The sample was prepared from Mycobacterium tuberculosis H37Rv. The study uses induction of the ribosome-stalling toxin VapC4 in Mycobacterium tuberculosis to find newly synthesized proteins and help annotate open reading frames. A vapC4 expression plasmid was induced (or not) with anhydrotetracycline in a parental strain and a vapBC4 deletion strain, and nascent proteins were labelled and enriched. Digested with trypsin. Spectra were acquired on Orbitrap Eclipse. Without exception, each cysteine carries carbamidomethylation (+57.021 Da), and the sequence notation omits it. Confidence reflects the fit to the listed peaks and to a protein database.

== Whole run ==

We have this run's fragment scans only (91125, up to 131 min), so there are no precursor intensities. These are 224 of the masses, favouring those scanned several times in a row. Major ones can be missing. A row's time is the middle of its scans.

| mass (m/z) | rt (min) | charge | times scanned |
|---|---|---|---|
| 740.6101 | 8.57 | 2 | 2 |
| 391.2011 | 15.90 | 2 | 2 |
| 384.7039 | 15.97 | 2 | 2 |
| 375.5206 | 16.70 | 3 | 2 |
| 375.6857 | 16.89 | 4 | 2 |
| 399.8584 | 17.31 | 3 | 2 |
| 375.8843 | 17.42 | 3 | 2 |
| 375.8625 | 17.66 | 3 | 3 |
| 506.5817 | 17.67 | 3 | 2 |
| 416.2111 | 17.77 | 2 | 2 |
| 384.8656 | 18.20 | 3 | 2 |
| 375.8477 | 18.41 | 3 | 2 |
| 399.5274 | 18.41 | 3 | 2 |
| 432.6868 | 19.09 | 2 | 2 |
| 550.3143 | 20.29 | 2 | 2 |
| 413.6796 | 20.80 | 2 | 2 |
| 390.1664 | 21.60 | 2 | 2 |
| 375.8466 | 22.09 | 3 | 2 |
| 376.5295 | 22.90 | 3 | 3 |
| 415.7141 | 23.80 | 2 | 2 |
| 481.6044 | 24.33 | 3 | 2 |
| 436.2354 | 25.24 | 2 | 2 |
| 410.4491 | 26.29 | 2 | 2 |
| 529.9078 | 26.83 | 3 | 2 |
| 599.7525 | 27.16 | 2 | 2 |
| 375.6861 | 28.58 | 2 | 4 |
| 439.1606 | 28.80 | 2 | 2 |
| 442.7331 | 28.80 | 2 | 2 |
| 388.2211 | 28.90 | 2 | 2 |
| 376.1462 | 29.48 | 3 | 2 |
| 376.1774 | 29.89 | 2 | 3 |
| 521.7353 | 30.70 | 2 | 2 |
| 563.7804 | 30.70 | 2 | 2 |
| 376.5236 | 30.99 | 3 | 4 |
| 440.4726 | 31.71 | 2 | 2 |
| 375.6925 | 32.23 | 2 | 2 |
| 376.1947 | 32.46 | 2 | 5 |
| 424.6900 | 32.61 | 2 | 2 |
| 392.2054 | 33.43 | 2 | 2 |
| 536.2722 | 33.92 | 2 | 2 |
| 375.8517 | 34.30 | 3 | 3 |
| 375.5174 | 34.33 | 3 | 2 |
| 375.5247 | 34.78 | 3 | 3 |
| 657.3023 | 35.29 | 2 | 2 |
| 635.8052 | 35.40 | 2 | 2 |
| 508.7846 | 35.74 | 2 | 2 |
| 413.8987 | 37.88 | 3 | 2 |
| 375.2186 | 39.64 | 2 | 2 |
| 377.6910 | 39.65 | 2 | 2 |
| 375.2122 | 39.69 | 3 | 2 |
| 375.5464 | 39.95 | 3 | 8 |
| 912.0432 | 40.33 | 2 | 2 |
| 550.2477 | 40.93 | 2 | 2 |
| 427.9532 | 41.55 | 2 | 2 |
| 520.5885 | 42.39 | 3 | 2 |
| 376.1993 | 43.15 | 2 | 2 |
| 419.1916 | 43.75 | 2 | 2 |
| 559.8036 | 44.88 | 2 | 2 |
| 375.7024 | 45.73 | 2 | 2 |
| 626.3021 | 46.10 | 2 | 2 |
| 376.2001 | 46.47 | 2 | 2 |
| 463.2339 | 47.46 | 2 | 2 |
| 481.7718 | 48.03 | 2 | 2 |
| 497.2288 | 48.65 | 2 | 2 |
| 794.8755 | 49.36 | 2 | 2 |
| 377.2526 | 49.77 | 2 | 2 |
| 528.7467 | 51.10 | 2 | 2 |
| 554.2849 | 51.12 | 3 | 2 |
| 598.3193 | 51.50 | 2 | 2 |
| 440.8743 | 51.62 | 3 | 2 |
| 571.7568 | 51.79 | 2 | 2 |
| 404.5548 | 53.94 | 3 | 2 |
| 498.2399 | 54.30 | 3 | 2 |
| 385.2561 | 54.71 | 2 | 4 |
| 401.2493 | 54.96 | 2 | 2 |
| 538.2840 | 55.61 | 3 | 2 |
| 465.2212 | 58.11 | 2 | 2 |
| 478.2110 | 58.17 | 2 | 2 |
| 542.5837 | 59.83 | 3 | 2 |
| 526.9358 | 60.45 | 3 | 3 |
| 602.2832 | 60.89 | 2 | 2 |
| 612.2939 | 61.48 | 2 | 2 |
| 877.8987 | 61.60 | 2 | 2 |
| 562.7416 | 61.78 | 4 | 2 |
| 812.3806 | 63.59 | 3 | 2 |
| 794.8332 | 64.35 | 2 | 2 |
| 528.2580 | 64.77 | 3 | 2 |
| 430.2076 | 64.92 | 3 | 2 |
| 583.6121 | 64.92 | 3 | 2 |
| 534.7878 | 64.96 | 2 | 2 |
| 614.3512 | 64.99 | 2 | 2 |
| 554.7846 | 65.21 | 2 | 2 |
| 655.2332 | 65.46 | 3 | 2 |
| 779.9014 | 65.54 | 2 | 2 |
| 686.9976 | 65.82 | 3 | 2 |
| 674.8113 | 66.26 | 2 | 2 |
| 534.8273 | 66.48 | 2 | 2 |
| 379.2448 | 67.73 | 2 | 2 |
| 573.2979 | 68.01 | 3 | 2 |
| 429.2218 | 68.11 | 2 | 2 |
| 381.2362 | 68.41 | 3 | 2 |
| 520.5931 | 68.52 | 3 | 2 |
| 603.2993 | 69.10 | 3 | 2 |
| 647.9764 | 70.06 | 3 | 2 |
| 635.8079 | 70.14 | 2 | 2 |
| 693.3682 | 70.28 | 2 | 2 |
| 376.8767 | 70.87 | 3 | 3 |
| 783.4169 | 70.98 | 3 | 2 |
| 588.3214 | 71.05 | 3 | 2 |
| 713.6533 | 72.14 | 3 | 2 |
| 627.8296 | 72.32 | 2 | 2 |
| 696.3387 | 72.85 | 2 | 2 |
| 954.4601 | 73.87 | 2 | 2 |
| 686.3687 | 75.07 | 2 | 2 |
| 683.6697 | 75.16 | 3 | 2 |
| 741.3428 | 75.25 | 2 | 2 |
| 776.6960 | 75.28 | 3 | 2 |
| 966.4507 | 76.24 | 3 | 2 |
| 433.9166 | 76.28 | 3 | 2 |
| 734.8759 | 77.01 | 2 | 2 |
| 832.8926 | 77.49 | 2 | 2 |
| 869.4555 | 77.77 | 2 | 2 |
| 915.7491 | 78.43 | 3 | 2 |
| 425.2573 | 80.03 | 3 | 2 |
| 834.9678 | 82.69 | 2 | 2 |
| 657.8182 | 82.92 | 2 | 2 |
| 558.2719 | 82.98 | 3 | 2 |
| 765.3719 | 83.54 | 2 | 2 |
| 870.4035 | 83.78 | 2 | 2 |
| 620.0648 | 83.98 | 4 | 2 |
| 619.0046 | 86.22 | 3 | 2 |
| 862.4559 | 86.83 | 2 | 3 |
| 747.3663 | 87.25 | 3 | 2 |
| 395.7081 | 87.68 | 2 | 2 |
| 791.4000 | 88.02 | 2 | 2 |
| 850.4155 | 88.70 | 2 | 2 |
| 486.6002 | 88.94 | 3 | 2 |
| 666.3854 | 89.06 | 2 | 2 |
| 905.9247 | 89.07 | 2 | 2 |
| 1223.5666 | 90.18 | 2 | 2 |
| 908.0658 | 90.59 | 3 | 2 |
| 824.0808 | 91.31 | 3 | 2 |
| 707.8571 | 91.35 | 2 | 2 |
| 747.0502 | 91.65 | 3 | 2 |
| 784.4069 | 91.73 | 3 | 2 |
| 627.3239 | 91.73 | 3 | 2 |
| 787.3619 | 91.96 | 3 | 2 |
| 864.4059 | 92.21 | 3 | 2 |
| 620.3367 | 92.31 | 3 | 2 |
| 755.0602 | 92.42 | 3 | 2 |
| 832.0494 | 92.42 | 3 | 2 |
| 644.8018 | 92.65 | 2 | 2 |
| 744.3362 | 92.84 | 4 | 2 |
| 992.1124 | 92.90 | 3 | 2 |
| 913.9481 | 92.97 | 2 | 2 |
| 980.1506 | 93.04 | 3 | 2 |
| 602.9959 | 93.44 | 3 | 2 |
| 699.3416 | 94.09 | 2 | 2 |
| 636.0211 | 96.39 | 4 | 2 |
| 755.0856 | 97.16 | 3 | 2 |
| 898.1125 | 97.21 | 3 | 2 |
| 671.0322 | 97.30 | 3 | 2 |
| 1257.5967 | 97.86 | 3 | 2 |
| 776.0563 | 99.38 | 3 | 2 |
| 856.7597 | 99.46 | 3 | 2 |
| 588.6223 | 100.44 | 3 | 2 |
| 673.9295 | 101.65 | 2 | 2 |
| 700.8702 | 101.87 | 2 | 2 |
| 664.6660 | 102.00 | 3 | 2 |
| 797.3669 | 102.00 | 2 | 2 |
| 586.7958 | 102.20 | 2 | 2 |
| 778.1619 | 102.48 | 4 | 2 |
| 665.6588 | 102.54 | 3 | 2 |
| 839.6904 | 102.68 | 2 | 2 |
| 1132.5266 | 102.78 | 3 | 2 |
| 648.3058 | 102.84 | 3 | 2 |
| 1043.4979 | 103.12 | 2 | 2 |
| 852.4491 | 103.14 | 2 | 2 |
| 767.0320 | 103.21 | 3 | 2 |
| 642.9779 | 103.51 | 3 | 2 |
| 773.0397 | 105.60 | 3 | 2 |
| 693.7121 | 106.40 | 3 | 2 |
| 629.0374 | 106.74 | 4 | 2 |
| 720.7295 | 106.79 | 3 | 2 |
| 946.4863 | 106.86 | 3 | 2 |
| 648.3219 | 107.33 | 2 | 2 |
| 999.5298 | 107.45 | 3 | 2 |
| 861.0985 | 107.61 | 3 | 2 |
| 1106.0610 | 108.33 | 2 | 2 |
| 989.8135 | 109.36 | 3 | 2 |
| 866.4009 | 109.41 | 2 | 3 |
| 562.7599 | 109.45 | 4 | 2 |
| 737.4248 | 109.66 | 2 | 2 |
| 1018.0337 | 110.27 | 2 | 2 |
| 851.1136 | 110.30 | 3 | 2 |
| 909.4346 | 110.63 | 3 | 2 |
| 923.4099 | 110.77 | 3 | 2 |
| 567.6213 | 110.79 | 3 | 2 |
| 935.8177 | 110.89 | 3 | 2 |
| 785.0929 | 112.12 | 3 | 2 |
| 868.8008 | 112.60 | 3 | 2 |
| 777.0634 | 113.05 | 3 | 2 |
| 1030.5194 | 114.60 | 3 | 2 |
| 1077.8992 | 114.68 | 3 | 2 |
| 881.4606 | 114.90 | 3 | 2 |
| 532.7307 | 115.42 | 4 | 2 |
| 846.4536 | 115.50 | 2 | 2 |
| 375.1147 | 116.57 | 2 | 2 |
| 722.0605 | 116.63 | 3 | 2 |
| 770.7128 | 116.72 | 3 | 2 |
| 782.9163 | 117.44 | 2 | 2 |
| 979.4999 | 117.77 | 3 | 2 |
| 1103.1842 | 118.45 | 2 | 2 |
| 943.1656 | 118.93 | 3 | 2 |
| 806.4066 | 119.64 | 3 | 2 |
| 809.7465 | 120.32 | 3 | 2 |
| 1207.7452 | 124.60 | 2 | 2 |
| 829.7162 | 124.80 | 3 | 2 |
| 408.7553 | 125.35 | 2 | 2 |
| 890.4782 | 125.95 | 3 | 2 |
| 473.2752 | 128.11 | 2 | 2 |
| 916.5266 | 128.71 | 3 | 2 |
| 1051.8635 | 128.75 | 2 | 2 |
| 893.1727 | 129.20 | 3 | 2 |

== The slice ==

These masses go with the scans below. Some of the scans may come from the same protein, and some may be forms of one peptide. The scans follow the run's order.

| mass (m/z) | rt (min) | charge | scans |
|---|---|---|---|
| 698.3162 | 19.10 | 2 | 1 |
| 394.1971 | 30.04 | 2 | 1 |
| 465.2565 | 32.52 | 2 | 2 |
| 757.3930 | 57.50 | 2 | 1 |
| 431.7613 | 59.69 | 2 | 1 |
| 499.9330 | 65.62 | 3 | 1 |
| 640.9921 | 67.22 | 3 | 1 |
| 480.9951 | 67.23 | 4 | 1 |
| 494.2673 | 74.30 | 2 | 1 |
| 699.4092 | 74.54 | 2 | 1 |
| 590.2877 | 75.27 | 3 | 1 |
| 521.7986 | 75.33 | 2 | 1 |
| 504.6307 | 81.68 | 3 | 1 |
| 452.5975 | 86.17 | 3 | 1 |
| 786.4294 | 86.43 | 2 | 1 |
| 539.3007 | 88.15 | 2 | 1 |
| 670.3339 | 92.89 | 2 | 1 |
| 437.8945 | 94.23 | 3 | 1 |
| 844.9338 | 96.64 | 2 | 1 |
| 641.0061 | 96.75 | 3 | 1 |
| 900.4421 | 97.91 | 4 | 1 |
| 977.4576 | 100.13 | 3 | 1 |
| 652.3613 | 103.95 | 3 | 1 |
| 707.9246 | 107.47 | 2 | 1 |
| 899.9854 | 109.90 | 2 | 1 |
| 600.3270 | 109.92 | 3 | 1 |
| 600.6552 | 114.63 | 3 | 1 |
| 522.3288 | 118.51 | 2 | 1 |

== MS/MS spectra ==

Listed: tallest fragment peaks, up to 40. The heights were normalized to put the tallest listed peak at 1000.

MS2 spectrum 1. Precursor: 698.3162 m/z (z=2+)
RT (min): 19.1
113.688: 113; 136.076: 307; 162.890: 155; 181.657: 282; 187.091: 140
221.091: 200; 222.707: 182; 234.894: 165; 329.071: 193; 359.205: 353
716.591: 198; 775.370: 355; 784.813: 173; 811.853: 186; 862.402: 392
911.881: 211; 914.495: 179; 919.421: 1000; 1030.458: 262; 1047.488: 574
Ion assignments:
359.21: y3 +PSR
775.37: y8
862.40: y9 +S
919.42: y10 +G
1047.49: y11 +Q
221.09: b2 +YG
1030.46: y11-17
136.08: imm(Y)
Candidate peptides:
1) YGQQGSGSGQSPSR: strong, 90%
From: Hornerin (HRNR, Q86YZ3, Homo sapiens), a common contaminant

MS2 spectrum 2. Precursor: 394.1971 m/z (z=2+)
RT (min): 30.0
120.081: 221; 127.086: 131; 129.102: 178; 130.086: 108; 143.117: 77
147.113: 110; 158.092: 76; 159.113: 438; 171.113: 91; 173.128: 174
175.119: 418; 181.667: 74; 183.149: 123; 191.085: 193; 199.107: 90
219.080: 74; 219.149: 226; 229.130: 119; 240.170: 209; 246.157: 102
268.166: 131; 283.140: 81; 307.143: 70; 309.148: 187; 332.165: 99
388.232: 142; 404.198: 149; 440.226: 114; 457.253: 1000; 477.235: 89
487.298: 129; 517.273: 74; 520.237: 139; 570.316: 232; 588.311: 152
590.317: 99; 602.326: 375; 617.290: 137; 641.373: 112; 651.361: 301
Ion assignments:
175.12: y1 +R
246.16: y2 +A
457.25: y4 +NP
229.13: y4(2+)
617.29: y5 +C
309.15: y5(2+)
171.11: b2 +LG
158.09: y1-17
440.23: y4-17
143.12: a2
283.14: int(NPA)
Candidate peptides:
1) LGCNPAR: strong, 85%
2) other: very weak, 15%
From: Uncharacterized protein (ERS007703_03086, A0A0U0RPL7)

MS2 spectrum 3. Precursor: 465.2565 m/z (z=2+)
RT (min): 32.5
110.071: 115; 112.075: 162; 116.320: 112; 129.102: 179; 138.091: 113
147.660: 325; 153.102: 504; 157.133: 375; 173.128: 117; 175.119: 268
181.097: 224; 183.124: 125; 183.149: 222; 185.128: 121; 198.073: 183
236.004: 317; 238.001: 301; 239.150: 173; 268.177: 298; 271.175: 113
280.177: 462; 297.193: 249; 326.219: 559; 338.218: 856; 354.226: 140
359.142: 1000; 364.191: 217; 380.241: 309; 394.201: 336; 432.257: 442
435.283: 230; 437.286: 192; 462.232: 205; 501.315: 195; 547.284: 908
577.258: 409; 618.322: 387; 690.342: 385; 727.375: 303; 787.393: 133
Ion assignments: nothing assigned
Candidate peptides: unknown

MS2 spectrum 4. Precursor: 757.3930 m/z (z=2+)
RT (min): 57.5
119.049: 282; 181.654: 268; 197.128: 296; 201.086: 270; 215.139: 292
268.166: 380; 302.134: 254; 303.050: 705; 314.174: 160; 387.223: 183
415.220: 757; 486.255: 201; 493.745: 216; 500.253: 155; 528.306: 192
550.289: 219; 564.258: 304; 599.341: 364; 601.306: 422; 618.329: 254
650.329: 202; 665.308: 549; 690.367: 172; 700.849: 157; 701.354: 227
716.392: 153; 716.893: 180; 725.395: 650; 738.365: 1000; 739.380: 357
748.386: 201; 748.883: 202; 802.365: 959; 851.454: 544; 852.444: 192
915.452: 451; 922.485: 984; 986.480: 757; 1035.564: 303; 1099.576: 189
Ion assignments:
564.26: y5
665.31: y6 +T
802.37: y7 +H
915.45: y8 +L
986.48: y9 +A
493.75: y9(2+)
1099.58: y10 +I
550.29: y10(2+)
650.33: y12(2+) +AE
700.85: y13(2+) +T
215.14: b2 +LT
415.22: b4 +AE
528.31: b5 +I
599.34: b6 +A
601.31: y6-64
738.37: y7-64
851.45: y8-64
922.49: y9-64
618.33: y12-64(2+)
197.13: b2-18
268.17: b3-18
387.22: a4
725.40: prec-64(2+)
748.39: prec-18(2+)
748.88: prec-17(2+)
201.09: int(AE)
302.13: int(TAE)
314.17: int(AEI)
701.35: y13(2+)+i
Candidate peptides:
1) LTAEIALHTGM[+15.9949]ANR: very strong, 99%
From: Probable enoyl-CoA hydratase EchA6 (echA6, P9WNP1)

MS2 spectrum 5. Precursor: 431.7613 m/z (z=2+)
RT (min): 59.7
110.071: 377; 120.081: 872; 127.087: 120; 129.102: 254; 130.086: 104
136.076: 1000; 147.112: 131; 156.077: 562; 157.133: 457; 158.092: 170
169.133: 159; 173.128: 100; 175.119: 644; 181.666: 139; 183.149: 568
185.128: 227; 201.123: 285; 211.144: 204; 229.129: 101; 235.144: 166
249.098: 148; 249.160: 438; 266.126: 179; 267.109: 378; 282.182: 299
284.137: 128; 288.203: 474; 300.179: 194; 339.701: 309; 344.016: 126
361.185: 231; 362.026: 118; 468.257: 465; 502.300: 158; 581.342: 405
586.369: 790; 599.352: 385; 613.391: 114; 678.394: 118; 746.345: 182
Ion assignments:
156.08: y1 +H
284.14: y2 +Q
468.26: y4 +AI
581.34: y5 +L
678.39: y6 +P
339.70: y6(2+)
185.13: b2 +LA
282.18: b3 +P
266.13: y2-18
267.11: y2-17
157.13: a2
110.07: imm(H)
Candidate peptides:
1) LAPLAIQH: very strong, 99%
From: Probable enoyl-CoA hydratase EchA6 (echA6, P9WNP1)

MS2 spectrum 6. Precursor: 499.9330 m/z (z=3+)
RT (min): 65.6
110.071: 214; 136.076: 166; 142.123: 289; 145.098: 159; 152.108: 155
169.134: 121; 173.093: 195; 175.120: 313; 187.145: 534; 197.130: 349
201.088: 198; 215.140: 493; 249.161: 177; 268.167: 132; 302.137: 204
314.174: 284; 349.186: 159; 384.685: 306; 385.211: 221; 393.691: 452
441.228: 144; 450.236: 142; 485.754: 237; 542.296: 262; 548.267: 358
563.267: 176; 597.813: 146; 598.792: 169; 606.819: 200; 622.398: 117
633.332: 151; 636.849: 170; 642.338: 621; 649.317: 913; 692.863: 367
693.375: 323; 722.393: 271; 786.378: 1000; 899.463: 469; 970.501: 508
Against scan 4, this peptide measures about 15.99 Da lighter. Shared peaks include that scan's b2. Moved by the same mass: scan 4's y5 to 548.27, y6 to 649.32, y7 to 786.38, y8 to 899.46, y9 to 970.50.
Ion assignments:
175.12: y1 +R
548.27: y5
649.32: y6 +T
786.38: y7 +H
393.69: y7(2+)
899.46: y8 +L
450.24: y8(2+)
970.50: y9 +A
485.75: y9(2+)
542.30: y10(2+) +I
606.82: y11(2+) +E
642.34: y12(2+) +A
692.86: y13(2+) +T
215.14: b2 +LT
384.69: y7-18(2+)
441.23: y8-18(2+)
597.81: y11-18(2+)
633.33: y12-18(2+)
197.13: b2-18
268.17: b3-18
187.15: a2
145.10: int(TA-28)
173.09: int(TA)
201.09: int(AE)
302.14: int(TAE)
314.17: int(AEI)
385.21: int(AEIA)
110.07: imm(H)
Candidate peptides:
1) LTAEIALHTGMANR: very strong, 99%
From: Probable enoyl-CoA hydratase EchA6 (echA6, P9WNP1)

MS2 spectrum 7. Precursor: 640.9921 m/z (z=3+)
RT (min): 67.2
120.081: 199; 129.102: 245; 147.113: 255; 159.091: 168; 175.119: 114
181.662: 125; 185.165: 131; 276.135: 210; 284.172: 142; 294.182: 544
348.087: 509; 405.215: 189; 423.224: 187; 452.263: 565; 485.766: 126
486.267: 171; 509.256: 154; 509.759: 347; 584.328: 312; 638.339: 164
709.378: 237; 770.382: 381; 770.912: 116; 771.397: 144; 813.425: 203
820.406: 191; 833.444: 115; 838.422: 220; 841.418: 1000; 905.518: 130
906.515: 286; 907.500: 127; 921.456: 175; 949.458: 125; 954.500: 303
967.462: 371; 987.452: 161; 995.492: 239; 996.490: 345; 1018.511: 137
Ion assignments:
147.11: y1 +K
284.17: y2 +H
452.26: y4 +PA
638.34: y5 +W
709.38: y6 +A
838.42: y7 +E
967.46: y8 +E
770.38: b7
841.42: b8 +A
954.50: b9 +I
129.10: y1-18
820.41: y7-18
949.46: y8-18
120.08: b2-17(2+)
813.43: a8
159.09: imm(W)
Candidate peptides:
1) RVLNDDGAIEEAWPAHK: very strong, 99%
From: Probable enoyl-CoA hydratase EchA6 (echA6, P9WNP1)

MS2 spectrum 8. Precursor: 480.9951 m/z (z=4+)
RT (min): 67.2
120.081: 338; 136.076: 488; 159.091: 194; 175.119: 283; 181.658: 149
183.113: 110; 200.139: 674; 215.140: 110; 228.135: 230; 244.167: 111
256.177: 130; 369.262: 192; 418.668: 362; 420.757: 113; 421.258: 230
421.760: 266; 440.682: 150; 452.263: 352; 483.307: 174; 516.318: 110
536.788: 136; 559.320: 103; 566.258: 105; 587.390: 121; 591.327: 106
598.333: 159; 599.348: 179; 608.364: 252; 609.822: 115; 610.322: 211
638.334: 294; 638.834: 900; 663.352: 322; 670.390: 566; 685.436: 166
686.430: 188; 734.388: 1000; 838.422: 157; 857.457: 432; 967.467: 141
The same neutral mass as scan 7, at another charge and at about the same time. The peaks in common include scan 7's y4, y7 and y8.
Ion assignments:
452.26: y4
838.42: y7 +EAW
967.47: y8 +E
256.18: b2 +RV
369.26: b3 +L
483.31: b4 +N
598.33: b5 +D
120.08: b2-17(2+)
159.09: imm(W)
Candidate peptides:
1) RVLNDDGAIEEAWPAHK: very strong, 99%
From: Probable enoyl-CoA hydratase EchA6 (echA6, P9WNP1)

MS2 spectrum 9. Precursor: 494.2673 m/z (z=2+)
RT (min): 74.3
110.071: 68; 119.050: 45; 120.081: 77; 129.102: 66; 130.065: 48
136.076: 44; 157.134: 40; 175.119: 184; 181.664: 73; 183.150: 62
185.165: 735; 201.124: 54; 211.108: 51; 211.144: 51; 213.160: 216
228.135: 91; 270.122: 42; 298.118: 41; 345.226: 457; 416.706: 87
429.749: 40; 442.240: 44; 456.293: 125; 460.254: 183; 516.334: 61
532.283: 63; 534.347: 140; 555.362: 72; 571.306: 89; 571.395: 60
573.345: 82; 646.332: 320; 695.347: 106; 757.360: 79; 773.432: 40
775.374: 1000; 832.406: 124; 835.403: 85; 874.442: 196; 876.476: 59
Ion assignments:
175.12: y1 +R
345.23: y3 +GI
460.25: y4 +D
646.33: y5 +W
775.37: y6 +E
874.44: y7 +V
213.16: b2 +LV
442.24: y4-18
757.36: y6-18
185.17: a2
Candidate peptides:
1) LVEWDGIR: very strong, 99%
From: Probable conserved lipoprotein LpqD (lpqD, O50416)

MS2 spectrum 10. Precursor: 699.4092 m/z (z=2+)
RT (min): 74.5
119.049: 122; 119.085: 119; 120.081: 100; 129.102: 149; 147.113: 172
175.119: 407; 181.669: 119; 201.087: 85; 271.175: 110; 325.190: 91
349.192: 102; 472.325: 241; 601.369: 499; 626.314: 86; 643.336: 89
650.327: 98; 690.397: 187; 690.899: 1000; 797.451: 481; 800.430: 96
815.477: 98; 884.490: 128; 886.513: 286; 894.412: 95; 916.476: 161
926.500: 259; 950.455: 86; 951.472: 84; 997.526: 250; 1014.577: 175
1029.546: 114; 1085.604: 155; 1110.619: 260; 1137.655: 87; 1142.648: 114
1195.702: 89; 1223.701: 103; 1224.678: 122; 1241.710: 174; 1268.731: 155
Ion assignments:
175.12: y1 +R
472.33: y4 +ALI
601.37: y5 +E
916.48: y8 +AED
1029.55: y9 +I
1142.65: y10 +L
1241.71: y11 +V
797.45: b7
926.50: b8 +E
997.53: b9 +A
1110.62: b10 +L
1223.70: b11 +I
271.18: y2-17
1224.68: y11-17
1195.70: a11
690.40: prec-18(2+)
690.90: prec-17(2+)
Candidate peptides:
1) RVLIAEDEALIR: very strong, 99%
From: Transcriptional regulatory protein PdtaR (pdtaR, P9WGM3)
Probable second peptide in the scan: EALAQAQQIISAR (2+), giving b2 201.09, y7 815.48, y8 886.51, y9 1014.58, y10 1085.60

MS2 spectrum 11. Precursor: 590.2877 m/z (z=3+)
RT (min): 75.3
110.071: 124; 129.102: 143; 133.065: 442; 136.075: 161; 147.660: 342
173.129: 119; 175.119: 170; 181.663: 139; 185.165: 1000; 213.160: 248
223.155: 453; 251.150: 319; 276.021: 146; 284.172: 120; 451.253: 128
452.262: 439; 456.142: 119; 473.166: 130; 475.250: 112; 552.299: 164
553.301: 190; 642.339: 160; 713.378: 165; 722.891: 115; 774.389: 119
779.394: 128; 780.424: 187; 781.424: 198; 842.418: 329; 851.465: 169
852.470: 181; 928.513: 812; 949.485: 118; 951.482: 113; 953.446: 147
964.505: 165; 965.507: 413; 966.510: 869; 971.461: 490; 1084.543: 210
Ion assignments:
284.17: y2 +HK
452.26: y4 +PA
642.34: y5 +W[+3.9949]
713.38: y6 +A
842.42: y7 +E
971.46: y8 +E
1084.54: y9 +I
213.16: b2 +VL
129.10: y1-18
953.45: y8-18
185.17: a2
110.07: imm(H)
Candidate peptides:
1) VLNDDGAIEEAW[+3.9949]PAHK: strong, 90%
From: Probable enoyl-CoA hydratase EchA6 (echA6, P9WNP1)

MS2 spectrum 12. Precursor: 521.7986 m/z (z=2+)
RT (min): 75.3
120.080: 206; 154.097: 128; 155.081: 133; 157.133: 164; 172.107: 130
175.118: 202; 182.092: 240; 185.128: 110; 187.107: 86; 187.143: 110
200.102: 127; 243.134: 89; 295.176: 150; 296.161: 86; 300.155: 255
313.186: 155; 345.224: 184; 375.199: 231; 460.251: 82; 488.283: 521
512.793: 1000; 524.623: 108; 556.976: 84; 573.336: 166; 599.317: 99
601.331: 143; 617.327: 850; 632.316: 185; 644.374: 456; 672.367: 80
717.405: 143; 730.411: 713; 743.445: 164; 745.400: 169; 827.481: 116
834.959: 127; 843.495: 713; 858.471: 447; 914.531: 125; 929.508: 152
Ion assignments:
175.12: y1 +R
345.22: y3 +IG
460.25: y4 +D
573.34: y5 +L
644.37: y6 +A
743.45: y7 +V
858.47: y8 +D
929.51: y9 +A
185.13: b2 +LA
300.16: b3 +D
157.13: a2
512.79: prec-18(2+)
Candidate peptides:
1) LADVALDIGR: very strong, 99%
From: Protein Rv0740 (Rv0740, O53803)
Probable second peptide in the scan: QALLELAER (2+), giving b2 200.10, b3 313.19, y3 375.20, y4 488.28, y5 617.33, y6 730.41, y7 843.50, y8 914.53

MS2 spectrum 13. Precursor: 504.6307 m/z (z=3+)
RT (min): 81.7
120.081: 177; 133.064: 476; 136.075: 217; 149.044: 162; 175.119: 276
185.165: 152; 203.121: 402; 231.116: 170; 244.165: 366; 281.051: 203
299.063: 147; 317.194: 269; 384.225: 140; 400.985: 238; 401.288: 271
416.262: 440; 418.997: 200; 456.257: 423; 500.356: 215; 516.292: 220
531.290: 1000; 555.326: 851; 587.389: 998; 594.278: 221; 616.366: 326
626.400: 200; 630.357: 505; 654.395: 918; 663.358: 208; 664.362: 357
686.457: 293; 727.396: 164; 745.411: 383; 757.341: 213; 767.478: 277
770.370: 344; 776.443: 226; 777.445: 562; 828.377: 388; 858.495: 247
Ion assignments:
244.17: y2 +PK
616.37: y6
745.41: y7 +E
858.50: y8 +L
456.26: b4
555.33: b5 +V
654.40: b6 +V
767.48: b7 +L
384.23: y4-18
727.40: y7-18
120.08: b2-17(2+)
626.40: a6
Candidate peptides:
1) RVAEVVLETLGTPK: strong, 90%
From: Transcriptional regulatory protein PdtaR (pdtaR, P9WGM3)
Probable second peptide in the scan: VGIDQGAEIVDVAAR (3+), giving y1 175.12, y3 317.19, y4 416.26, y5 531.29, y6 630.36, b8 770.37

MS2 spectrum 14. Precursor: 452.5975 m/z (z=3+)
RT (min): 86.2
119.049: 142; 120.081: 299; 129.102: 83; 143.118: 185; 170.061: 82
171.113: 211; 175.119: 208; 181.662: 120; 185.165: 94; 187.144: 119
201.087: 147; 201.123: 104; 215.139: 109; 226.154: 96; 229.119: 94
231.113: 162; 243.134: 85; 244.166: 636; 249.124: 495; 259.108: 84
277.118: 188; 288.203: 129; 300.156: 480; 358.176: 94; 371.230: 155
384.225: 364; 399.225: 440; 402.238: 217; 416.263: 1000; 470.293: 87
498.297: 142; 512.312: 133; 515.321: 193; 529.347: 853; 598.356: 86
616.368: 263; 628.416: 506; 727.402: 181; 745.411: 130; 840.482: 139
Against scan 13, the neutral mass is about 156.10 Da lighter. Shared peaks include scan 13's y2, y6 and y7. Moved by the same mass: that scan's b4 to 300.16 (b3 here), b5 to 399.23 (b4 here), b6 to 498.30 (b5 here).
Ion assignments:
244.17: y2 +PK
402.24: y4 +GT
515.32: y5 +L
616.37: y6 +T
745.41: y7 +E
171.11: b2 +VA
300.16: b3 +E
399.23: b4 +V
498.30: b5 +V
129.10: y1-18
226.15: y2-18
384.23: y4-18
598.36: y6-18
727.40: y7-18
840.48: y8-18
143.12: a2
371.23: a4
Candidate peptides:
1) VAEVVLETLGTPK: very strong, 99%
From: Transcriptional regulatory protein PdtaR (pdtaR, P9WGM3)

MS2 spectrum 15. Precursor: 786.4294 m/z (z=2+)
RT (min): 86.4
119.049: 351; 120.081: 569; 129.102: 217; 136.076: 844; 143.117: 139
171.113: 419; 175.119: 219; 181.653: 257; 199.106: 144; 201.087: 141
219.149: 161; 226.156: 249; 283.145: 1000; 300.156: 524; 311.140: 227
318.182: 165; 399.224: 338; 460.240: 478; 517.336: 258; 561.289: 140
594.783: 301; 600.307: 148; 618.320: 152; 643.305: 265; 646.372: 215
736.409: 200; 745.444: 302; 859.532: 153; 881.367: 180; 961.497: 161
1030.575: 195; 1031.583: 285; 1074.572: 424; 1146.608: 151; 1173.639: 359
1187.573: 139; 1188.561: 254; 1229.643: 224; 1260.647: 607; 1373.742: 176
Relative to scan 14, this peptide measures about 216.07 Da heavier. Shared peaks include that scan's b2, b3 and b4. Moved by the same mass: scan 14's y2 to 460.24 (y4 here), y4 to 618.32 (y6 here), y7 to 961.50 (y9 here).
Ion assignments:
460.24: y4
561.29: y5 +T
618.32: y6 +G
961.50: y9 +ETL
1074.57: y10 +L
1173.64: y11 +V
171.11: b2 +VA
300.16: b3 +E
399.22: b4 +V
600.31: y6-18
143.12: a2
Candidate peptides:
1) VAEVVLETLGTPKDT: very strong, 99%
From: Transcriptional regulatory protein PdtaR (pdtaR, P9WGM3)

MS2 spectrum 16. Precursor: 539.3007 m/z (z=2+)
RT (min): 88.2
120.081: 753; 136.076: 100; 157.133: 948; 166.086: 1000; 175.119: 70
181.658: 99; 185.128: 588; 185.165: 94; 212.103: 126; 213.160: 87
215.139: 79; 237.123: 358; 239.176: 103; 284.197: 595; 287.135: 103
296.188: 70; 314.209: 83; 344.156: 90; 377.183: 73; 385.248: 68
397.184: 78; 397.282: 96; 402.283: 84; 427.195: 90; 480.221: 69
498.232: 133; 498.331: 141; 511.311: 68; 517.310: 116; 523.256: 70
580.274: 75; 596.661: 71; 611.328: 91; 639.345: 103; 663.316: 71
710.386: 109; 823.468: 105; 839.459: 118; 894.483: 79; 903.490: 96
Ion assignments:
166.09: y1 +F
237.12: y2 +A
523.26: y5 +QGT
580.27: y6 +G
185.13: b2 +AI
284.20: b3 +V
397.28: b4 +L
498.33: b5 +T
377.18: y4-18
663.32: y7-18
823.47: b9-18
157.13: a2
185.17: int(IV-28)
213.16: int(IV)
215.14: int(LT)
287.14: int(TGQ)
314.21: int(VLT)
344.16: int(TGQG)
120.08: imm(F)
Candidate peptides:
1) AIVLTGQGTAF: very strong, 99%
From: Probable enoyl-CoA hydratase EchA6 (echA6, P9WNP1)

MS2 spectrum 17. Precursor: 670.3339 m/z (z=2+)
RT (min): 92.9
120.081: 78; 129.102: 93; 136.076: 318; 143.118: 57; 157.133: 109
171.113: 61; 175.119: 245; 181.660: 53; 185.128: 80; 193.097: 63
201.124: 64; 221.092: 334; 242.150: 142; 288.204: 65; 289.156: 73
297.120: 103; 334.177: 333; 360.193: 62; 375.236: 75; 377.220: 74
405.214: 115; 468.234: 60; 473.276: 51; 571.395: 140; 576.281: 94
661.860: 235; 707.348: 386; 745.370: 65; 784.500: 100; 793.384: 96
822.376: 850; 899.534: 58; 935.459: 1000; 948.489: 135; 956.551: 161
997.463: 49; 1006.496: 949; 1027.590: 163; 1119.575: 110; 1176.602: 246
Ion assignments:
175.12: y1 +R
288.20: y2 +I
375.24: y3 +S
707.35: y5 +NW[+31.9898]
822.38: y6 +D
935.46: y7 +L
468.23: y7(2+)
1006.50: y8 +A
1119.58: y9 +L
1176.60: y10 +G
221.09: b2 +YG
334.18: b3 +L
405.21: b4 +A
576.28: y4-17
193.10: a2
377.22: a4
143.12: int(GL-28)
157.13: int(LA-28)
171.11: int(GL)
185.13: int(LA)
201.12: int(SI)
242.15: int(GLA)
136.08: imm(Y)
Candidate peptides:
1) YGLALDNW[+31.9898]SIR: strong, 90%
From: Probable enoyl-CoA hydratase EchA6 (echA6, P9WNP1)

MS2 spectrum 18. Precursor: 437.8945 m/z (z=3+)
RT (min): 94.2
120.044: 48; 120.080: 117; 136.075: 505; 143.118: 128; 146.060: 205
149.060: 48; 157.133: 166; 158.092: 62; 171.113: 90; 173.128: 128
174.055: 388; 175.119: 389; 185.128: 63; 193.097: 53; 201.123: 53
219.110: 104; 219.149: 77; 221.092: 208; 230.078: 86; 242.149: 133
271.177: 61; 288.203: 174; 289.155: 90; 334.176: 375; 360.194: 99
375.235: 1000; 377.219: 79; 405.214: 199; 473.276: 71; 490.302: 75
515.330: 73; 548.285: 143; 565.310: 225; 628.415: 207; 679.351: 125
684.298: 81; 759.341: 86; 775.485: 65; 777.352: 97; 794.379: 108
Compared with scan 17, the neutral mass is about 27.99 Da lighter. Shared peaks include that scan's b2, b3, b4, y1, y2 and y3. Moved by the same mass: scan 17's y5 to 679.35, y6 to 794.38.
Ion assignments:
175.12: y1 +R
288.20: y2 +I
375.24: y3 +S
565.31: y4 +W[+3.9949]
679.35: y5 +N
794.38: y6 +D
221.09: b2 +YG
334.18: b3 +L
405.21: b4 +A
158.09: y1-17
271.18: y2-17
548.29: y4-17
777.35: y6-17
193.10: a2
377.22: a4
143.12: int(GL-28)
157.13: int(LA-28)
171.11: int(GL)
173.13: int(SI-28)
185.13: int(LA)
201.12: int(SI)
230.08: int(DN)
242.15: int(GLA)
136.08: imm(Y)
Candidate peptides:
1) YGLALDNW[+3.9949]SIR: strong, 90%
From: Probable enoyl-CoA hydratase EchA6 (echA6, P9WNP1)

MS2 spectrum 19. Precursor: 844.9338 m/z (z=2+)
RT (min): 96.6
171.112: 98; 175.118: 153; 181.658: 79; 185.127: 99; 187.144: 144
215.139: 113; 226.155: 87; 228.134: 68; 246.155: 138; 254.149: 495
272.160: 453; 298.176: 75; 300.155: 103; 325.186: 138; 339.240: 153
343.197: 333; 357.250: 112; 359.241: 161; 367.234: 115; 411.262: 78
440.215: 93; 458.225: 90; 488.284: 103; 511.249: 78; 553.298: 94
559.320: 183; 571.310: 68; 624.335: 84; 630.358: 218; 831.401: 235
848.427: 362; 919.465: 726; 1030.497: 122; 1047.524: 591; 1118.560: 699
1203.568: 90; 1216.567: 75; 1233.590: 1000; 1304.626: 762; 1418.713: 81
Ion assignments:
175.12: y1 +R
246.16: y2 +A
359.24: y3 +I
488.28: y4 +E
559.32: y5 +A
630.36: y6 +A
848.43: y7 +W[+31.9898]
919.47: y8 +A
1047.52: y9 +Q
1118.56: y10 +A
1233.59: y11 +D
1304.63: y12 +A
171.11: b2 +IG
272.16: b3 +T
571.31: b6 +LAD
831.40: y7-17
1030.50: y9-17
1216.57: y11-17
254.15: b3-18
367.23: b4-18
553.30: b6-18
624.34: b7-18
185.13: int(LA)
187.14: int(TL-28)
215.14: int(TL)
300.16: int(LAD)
343.20: int(GTLA)
Candidate peptides:
1) IGTLADAQAW[+31.9898]AAEIAR: strong, 90%
From: Probable enoyl-CoA hydratase EchA6 (echA6, P9WNP1)

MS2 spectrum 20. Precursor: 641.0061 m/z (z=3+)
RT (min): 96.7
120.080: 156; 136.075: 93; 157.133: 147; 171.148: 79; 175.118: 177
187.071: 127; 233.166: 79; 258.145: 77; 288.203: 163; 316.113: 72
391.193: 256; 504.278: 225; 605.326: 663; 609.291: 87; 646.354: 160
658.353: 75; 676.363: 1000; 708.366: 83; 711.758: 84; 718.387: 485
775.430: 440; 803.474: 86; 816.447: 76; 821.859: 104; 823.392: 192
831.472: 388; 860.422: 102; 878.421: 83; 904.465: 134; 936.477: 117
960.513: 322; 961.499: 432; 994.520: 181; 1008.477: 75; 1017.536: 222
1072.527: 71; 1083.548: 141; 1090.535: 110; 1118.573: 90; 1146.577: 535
Ion assignments:
175.12: y1 +R
391.19: y3 +SE
504.28: y4 +L
605.33: y5 +T
676.36: y6 +A
775.43: y7 +V
904.47: y8 +E
961.50: y9 +G
1090.54: y10 +E
718.39: b6
831.47: b7 +L
960.51: b8 +E
1017.54: b9 +G
1146.58: b10 +E
658.35: y6-18
1072.53: y10-18
803.47: a7
187.07: int(EG)
316.11: int(EGE)
120.08: imm(F)
Candidate peptides:
1) FREITALEGEVATLSER: very strong, 99%
From: Transcriptional regulatory protein PdtaR (pdtaR, P9WGM3)

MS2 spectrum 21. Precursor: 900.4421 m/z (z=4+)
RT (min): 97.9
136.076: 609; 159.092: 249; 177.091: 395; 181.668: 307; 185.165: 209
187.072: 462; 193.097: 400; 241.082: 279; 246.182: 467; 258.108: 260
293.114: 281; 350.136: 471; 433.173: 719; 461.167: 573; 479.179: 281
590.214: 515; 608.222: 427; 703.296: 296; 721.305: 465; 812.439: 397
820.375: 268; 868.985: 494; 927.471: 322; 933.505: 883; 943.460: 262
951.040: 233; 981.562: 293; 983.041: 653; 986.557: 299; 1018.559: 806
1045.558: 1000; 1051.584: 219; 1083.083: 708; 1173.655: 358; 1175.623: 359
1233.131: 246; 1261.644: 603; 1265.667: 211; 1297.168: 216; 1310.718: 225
Ion assignments:
246.18: y2 +VK
1045.56: y9
1173.66: y10 +K
1310.72: y11 +H
812.44: y14(2+) +AEL
868.99: y15(2+) +L
933.51: y16(2+) +E
983.04: y17(2+) +V
1018.56: y18(2+) +A
1083.08: y19(2+) +E
1175.62: y21(2+) +GQ
1233.13: y22(2+) +D
1261.64: y23(2+) +G
1297.17: y24(2+) +A
479.18: b4
608.22: b5 +E
721.31: b6 +I
820.38: b7 +V
981.56: y9-64
951.04: y17-64(2+)
986.56: y18-64(2+)
241.08: b2-18
461.17: b4-18
590.21: b5-18
703.30: b6-18
187.07: int(EG)
258.11: int(QE)
293.11: int(YE)
350.14: int(EGY)
136.08: imm(Y)
Candidate peptides:
1) EEGYEIVGEAGDGQEAVELAELHKPDLVIM[+15.9949]DVK: very strong, 99%
From: Transcriptional regulatory protein PdtaR (pdtaR, P9WGM3)

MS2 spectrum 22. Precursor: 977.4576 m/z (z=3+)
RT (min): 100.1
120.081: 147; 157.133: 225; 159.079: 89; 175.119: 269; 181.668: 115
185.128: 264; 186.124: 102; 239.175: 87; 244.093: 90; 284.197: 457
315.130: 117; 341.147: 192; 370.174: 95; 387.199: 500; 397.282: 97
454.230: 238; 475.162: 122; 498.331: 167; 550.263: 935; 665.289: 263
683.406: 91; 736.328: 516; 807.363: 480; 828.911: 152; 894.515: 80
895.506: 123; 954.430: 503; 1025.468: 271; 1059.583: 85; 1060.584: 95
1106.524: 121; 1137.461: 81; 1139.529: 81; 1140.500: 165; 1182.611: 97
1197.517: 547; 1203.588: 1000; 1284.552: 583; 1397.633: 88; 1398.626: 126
Compared with scan 16, this peptide measures about 1852.76 Da heavier. Shared peaks include that scan's b2, b3, b4 and b5.
Ion assignments:
175.12: y1 +R
387.20: y3 +PD
550.26: y4 +Y
665.29: y5 +D
736.33: y6 +A
807.36: y7 +A
954.43: y8 +F
1025.47: y9 +A
1140.50: y10 +D
1197.52: y11 +G
1284.55: y12 +S
1397.63: y13 +L
185.13: b2 +AI
284.20: b3 +V
397.28: b4 +L
498.33: b5 +T
683.41: b7 +GQ
1059.58: b11
370.17: y3-17
157.13: a2
244.09: int(GAD)
315.13: int(AGAD)
120.08: imm(F)
1060.58: b11+i
1398.63: y13+i
Candidate peptides:
1) AIVLTGQGTAFCAGADLSGDAFAADYPDR: very strong, 99%
From: Probable enoyl-CoA hydratase EchA6 (echA6, P9WNP1)

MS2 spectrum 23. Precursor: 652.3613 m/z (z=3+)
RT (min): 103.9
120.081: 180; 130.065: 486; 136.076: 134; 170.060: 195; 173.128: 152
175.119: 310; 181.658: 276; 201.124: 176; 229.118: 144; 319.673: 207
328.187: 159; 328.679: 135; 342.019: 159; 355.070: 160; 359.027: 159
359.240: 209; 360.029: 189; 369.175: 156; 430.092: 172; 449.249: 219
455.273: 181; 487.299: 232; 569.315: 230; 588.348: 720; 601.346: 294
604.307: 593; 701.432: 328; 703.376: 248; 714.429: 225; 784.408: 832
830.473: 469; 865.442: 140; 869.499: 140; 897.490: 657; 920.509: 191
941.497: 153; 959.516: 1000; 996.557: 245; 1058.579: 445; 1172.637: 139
Ion assignments:
175.12: y1 +R
359.24: y3 +AI
487.30: y4 +Q
588.35: y5 +T
701.43: y6 +L
830.47: y7 +E
959.52: y8 +E
1058.58: y9 +V
455.27: b4
569.32: b5 +N
328.68: b6(2+) +S
784.41: b7 +Q
897.49: b8 +L
449.25: b8(2+)
996.56: b9 +V
941.50: y8-18
319.67: b6-18(2+)
869.50: a8
201.12: int(VE-28)
229.12: int(VE)
Candidate peptides:
1) RNALNSQLVEELTQAIR: very strong, 99%
From: Probable enoyl-CoA hydratase EchA6 (echA6, P9WNP1)

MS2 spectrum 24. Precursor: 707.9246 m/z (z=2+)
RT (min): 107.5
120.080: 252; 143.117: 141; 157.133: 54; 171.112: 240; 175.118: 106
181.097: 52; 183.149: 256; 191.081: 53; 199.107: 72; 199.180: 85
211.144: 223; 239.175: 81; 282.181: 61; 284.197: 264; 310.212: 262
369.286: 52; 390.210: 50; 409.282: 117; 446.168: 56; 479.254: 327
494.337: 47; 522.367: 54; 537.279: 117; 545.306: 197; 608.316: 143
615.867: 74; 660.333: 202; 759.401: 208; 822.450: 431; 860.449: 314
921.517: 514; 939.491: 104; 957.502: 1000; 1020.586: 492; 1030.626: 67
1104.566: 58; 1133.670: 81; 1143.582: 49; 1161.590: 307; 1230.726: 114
Ion assignments:
175.12: y1 +R
390.21: y3 +SQ
537.28: y4 +F
608.32: y5 +A
822.45: y7 +LT
921.52: y8 +V
1020.59: y9 +V
1133.67: y10 +I
1230.73: y11 +P
615.87: y11(2+)
282.18: b3 +IAP
494.34: b5 +IV
157.13: a2
310.21: int(PIV)
409.28: int(PIVV)
522.37: int(PIVVL)
120.08: imm(F)
Candidate peptides:
1) IAPIVVLTAFSQR: very strong, 99%
From: Transcriptional regulatory protein PdtaR (pdtaR, P9WGM3)

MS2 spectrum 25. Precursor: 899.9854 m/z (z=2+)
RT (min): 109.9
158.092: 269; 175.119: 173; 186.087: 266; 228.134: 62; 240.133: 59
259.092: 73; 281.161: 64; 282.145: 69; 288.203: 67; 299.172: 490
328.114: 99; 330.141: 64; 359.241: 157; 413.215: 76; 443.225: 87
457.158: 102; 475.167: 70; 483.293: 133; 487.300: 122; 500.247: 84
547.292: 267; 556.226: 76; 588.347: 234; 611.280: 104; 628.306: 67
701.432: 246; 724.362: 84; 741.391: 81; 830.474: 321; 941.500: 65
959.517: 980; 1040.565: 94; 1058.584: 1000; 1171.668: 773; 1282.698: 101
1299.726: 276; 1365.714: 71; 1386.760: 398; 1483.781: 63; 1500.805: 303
Compared with scan 23, the neutral mass is about 156.11 Da lighter. Shared peaks include scan 23's y1, y3, y4, y5, y6, y7, y8 and y9. Shifted by that mass: that scan's b4 to 299.17 (b3 here), b5 to 413.22 (b4 here), b7 to 628.31 (b6 here), b8 to 741.39 (b7 here).
Ion assignments:
175.12: y1 +R
288.20: y2 +I
359.24: y3 +A
487.30: y4 +Q
588.35: y5 +T
701.43: y6 +L
830.47: y7 +E
959.52: y8 +E
1058.58: y9 +V
1171.67: y10 +L
1299.73: y11 +Q
1386.76: y12 +S
1500.81: y13 +N
186.09: b2 +NA
299.17: b3 +L
413.22: b4 +N
500.25: b5 +S
628.31: b6 +Q
741.39: b7 +L
941.50: y8-18
1040.57: y9-18
1282.70: y11-17
1483.78: y13-17
281.16: b3-18
282.15: b3-17
611.28: b6-17
724.36: b7-17
158.09: a2
228.13: int(LN)
259.09: int(EE)
330.14: int(NSQ)
443.23: int(LNSQ)
Candidate peptides:
1) NALNSQLVEELTQAIR: very strong, 99%
From: Probable enoyl-CoA hydratase EchA6 (echA6, P9WNP1)

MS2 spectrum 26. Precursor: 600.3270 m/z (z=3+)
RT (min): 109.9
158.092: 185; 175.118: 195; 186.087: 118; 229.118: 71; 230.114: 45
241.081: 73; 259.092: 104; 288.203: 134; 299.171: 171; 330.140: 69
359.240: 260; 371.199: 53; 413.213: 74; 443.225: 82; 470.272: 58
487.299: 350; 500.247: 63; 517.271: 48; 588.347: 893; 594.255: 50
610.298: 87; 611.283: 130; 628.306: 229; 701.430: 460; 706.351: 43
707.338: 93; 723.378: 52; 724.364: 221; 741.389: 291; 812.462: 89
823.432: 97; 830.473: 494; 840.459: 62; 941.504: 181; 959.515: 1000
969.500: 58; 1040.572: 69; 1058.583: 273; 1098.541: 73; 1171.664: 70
Same neutral mass as scan 25, in a different charge state and at about the same time. The peaks in common include scan 25's y3, y4, y5, y6, y7, y8, y9 and y10.
Ion assignments:
175.12: y1 +R
288.20: y2 +I
359.24: y3 +A
487.30: y4 +Q
588.35: y5 +T
701.43: y6 +L
830.47: y7 +E
959.52: y8 +E
1058.58: y9 +V
1171.66: y10 +L
186.09: b2 +NA
299.17: b3 +L
413.21: b4 +N
500.25: b5 +S
628.31: b6 +Q
741.39: b7 +L
840.46: b8 +V
969.50: b9 +E
1098.54: b10 +E
470.27: y4-17
812.46: y7-18
941.50: y8-18
1040.57: y9-18
610.30: b6-18
611.28: b6-17
723.38: b7-18
724.36: b7-17
823.43: b8-17
158.09: a2
229.12: int(VE)
230.11: int(TQ)
241.08: int(EE-18)
259.09: int(EE)
330.14: int(NSQ)
443.23: int(LNSQ)
Candidate peptides:
1) NALNSQLVEELTQAIR: very strong, 99%
From: Probable enoyl-CoA hydratase EchA6 (echA6, P9WNP1)

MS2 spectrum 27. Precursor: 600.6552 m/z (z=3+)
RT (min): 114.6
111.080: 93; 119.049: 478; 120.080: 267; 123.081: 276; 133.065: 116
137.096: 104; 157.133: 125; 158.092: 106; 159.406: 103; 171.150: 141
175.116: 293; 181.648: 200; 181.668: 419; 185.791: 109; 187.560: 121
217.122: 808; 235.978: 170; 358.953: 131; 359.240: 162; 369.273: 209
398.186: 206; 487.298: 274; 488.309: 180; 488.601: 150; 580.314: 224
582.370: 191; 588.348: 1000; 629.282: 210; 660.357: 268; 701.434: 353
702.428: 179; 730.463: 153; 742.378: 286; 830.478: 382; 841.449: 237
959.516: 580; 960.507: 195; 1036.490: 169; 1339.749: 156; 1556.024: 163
Compared with scan 26, this peptide measures about 0.98 Da heavier. Recurring here: that scan's y1, y3, y4, y5, y6, y7 and y8. Moved by the same mass: scan 26's b6 to 629.28, b7 to 742.38, b8 to 841.45.
Ion assignments:
175.12: y1 +R
359.24: y3 +AI
487.30: y4 +Q
588.35: y5 +T
701.43: y6 +L
830.48: y7 +E
959.52: y8 +E
629.28: b6
742.38: b7 +L
841.45: b8 +V
158.09: y1-17
Candidate peptides:
1) N[+0.9840]ALNSQLVEELTQAIR: weak, 55%
2) NALN[+0.9840]SQLVEELTQAIR: very weak, 30%
3) NALNSQ[+0.9840]LVEELTQAIR: very weak, 10%
The peaks do not settle the modification site.
From: Probable enoyl-CoA hydratase EchA6 (echA6, P9WNP1)

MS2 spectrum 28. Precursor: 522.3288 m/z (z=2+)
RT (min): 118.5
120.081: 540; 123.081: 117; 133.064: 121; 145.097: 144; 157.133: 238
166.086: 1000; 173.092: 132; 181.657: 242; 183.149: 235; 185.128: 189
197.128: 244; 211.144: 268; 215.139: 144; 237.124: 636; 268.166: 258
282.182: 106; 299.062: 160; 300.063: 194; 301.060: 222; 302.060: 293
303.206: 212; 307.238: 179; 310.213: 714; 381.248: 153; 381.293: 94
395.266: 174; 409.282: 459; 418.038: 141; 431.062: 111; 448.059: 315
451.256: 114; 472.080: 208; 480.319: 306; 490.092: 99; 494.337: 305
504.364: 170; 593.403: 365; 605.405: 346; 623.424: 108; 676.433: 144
Relative to scan 24, this peptide measures about 371.19 Da lighter. Shared peaks include that scan's b3 and b5. Moved by the same mass: that scan's y4 to 166.09 (y1 here), y5 to 237.12 (y2 here), y7 to 451.26 (y4 here).
Ion assignments:
166.09: y1 +F
237.12: y2 +A
451.26: y4 +LT
185.13: b2 +IA
282.18: b3 +P
395.27: b4 +I
494.34: b5 +V
593.40: b6 +V
157.13: a2
310.21: int(PIV)
381.25: int(APIV)
409.28: int(PIVV)
120.08: imm(F)
Candidate peptides:
1) IAPIVVLTAF: very strong, 99%
From: Transcriptional regulatory protein PdtaR (pdtaR, P9WGM3)

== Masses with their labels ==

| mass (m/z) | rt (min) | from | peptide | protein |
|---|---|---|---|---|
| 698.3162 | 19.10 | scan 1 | YGQQGSGSGQSPSR | HRNR of Homo sapiens, a contaminant |
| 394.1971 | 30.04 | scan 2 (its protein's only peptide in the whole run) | LGCNPAR | Uncharacterized protein (A0A0U0RPL7) (rests on one peptide) |
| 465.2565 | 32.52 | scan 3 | unlabelled | - |
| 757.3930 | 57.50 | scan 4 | LTAEIALHTGM[+15.9949]ANR | echA6 |
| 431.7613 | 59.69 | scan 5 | LAPLAIQH | echA6 |
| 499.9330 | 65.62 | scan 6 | LTAEIALHTGMANR | echA6 |
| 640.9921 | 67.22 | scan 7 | RVLNDDGAIEEAWPAHK | echA6 |
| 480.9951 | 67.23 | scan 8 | RVLNDDGAIEEAWPAHK | echA6 |
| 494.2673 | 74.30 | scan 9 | LVEWDGIR | lpqD |
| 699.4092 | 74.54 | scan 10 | RVLIAEDEALIR | pdtaR |
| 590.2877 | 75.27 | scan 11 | VLNDDGAIEEAW[+3.9949]PAHK | echA6 |
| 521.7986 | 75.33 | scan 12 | LADVALDIGR | Rv0740 |
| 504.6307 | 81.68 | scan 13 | RVAEVVLETLGTPK | pdtaR |
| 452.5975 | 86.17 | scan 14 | VAEVVLETLGTPK | pdtaR |
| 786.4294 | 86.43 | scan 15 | VAEVVLETLGTPKDT | pdtaR |
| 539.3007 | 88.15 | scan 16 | AIVLTGQGTAF | echA6 |
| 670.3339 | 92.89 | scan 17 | YGLALDNW[+31.9898]SIR | echA6 |
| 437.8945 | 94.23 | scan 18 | YGLALDNW[+3.9949]SIR | echA6 |
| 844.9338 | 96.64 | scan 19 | IGTLADAQAW[+31.9898]AAEIAR | echA6 |
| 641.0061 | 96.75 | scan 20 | FREITALEGEVATLSER | pdtaR |
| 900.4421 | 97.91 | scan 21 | EEGYEIVGEAGDGQEAVELAELHKPDLVIM[+15.9949]DVK | pdtaR |
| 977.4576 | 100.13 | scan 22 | AIVLTGQGTAFCAGADLSGDAFAADYPDR | echA6 |
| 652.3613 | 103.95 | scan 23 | RNALNSQLVEELTQAIR | echA6 |
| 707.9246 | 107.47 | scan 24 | IAPIVVLTAFSQR | pdtaR |
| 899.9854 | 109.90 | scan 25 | NALNSQLVEELTQAIR | echA6 |
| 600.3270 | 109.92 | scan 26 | NALNSQLVEELTQAIR | echA6 |
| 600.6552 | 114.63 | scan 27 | N[+0.9840]ALNSQLVEELTQAIR (site uncertain) | echA6 |
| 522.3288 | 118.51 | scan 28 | IAPIVVLTAF | pdtaR |

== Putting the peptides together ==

- Scans 4, 5, 6, 7, 8, 11, 16, 17, 18, 19, 22, 23, 25, 26 and 27: 10 peptides of Probable enoyl-CoA hydratase EchA6 (echA6, P9WNP1). These scans cover residues 21-37, 46-74, 126-136, 157-194 and 197-213 of its 243 residues.
- Scans 10, 13, 14, 15, 20, 21, 24 and 28: 8 peptides of Transcriptional regulatory protein PdtaR (pdtaR, P9WGM3). These scans cover residues 15-26, 35-67, 85-97, 132-148 and 190-205 of its 205 residues.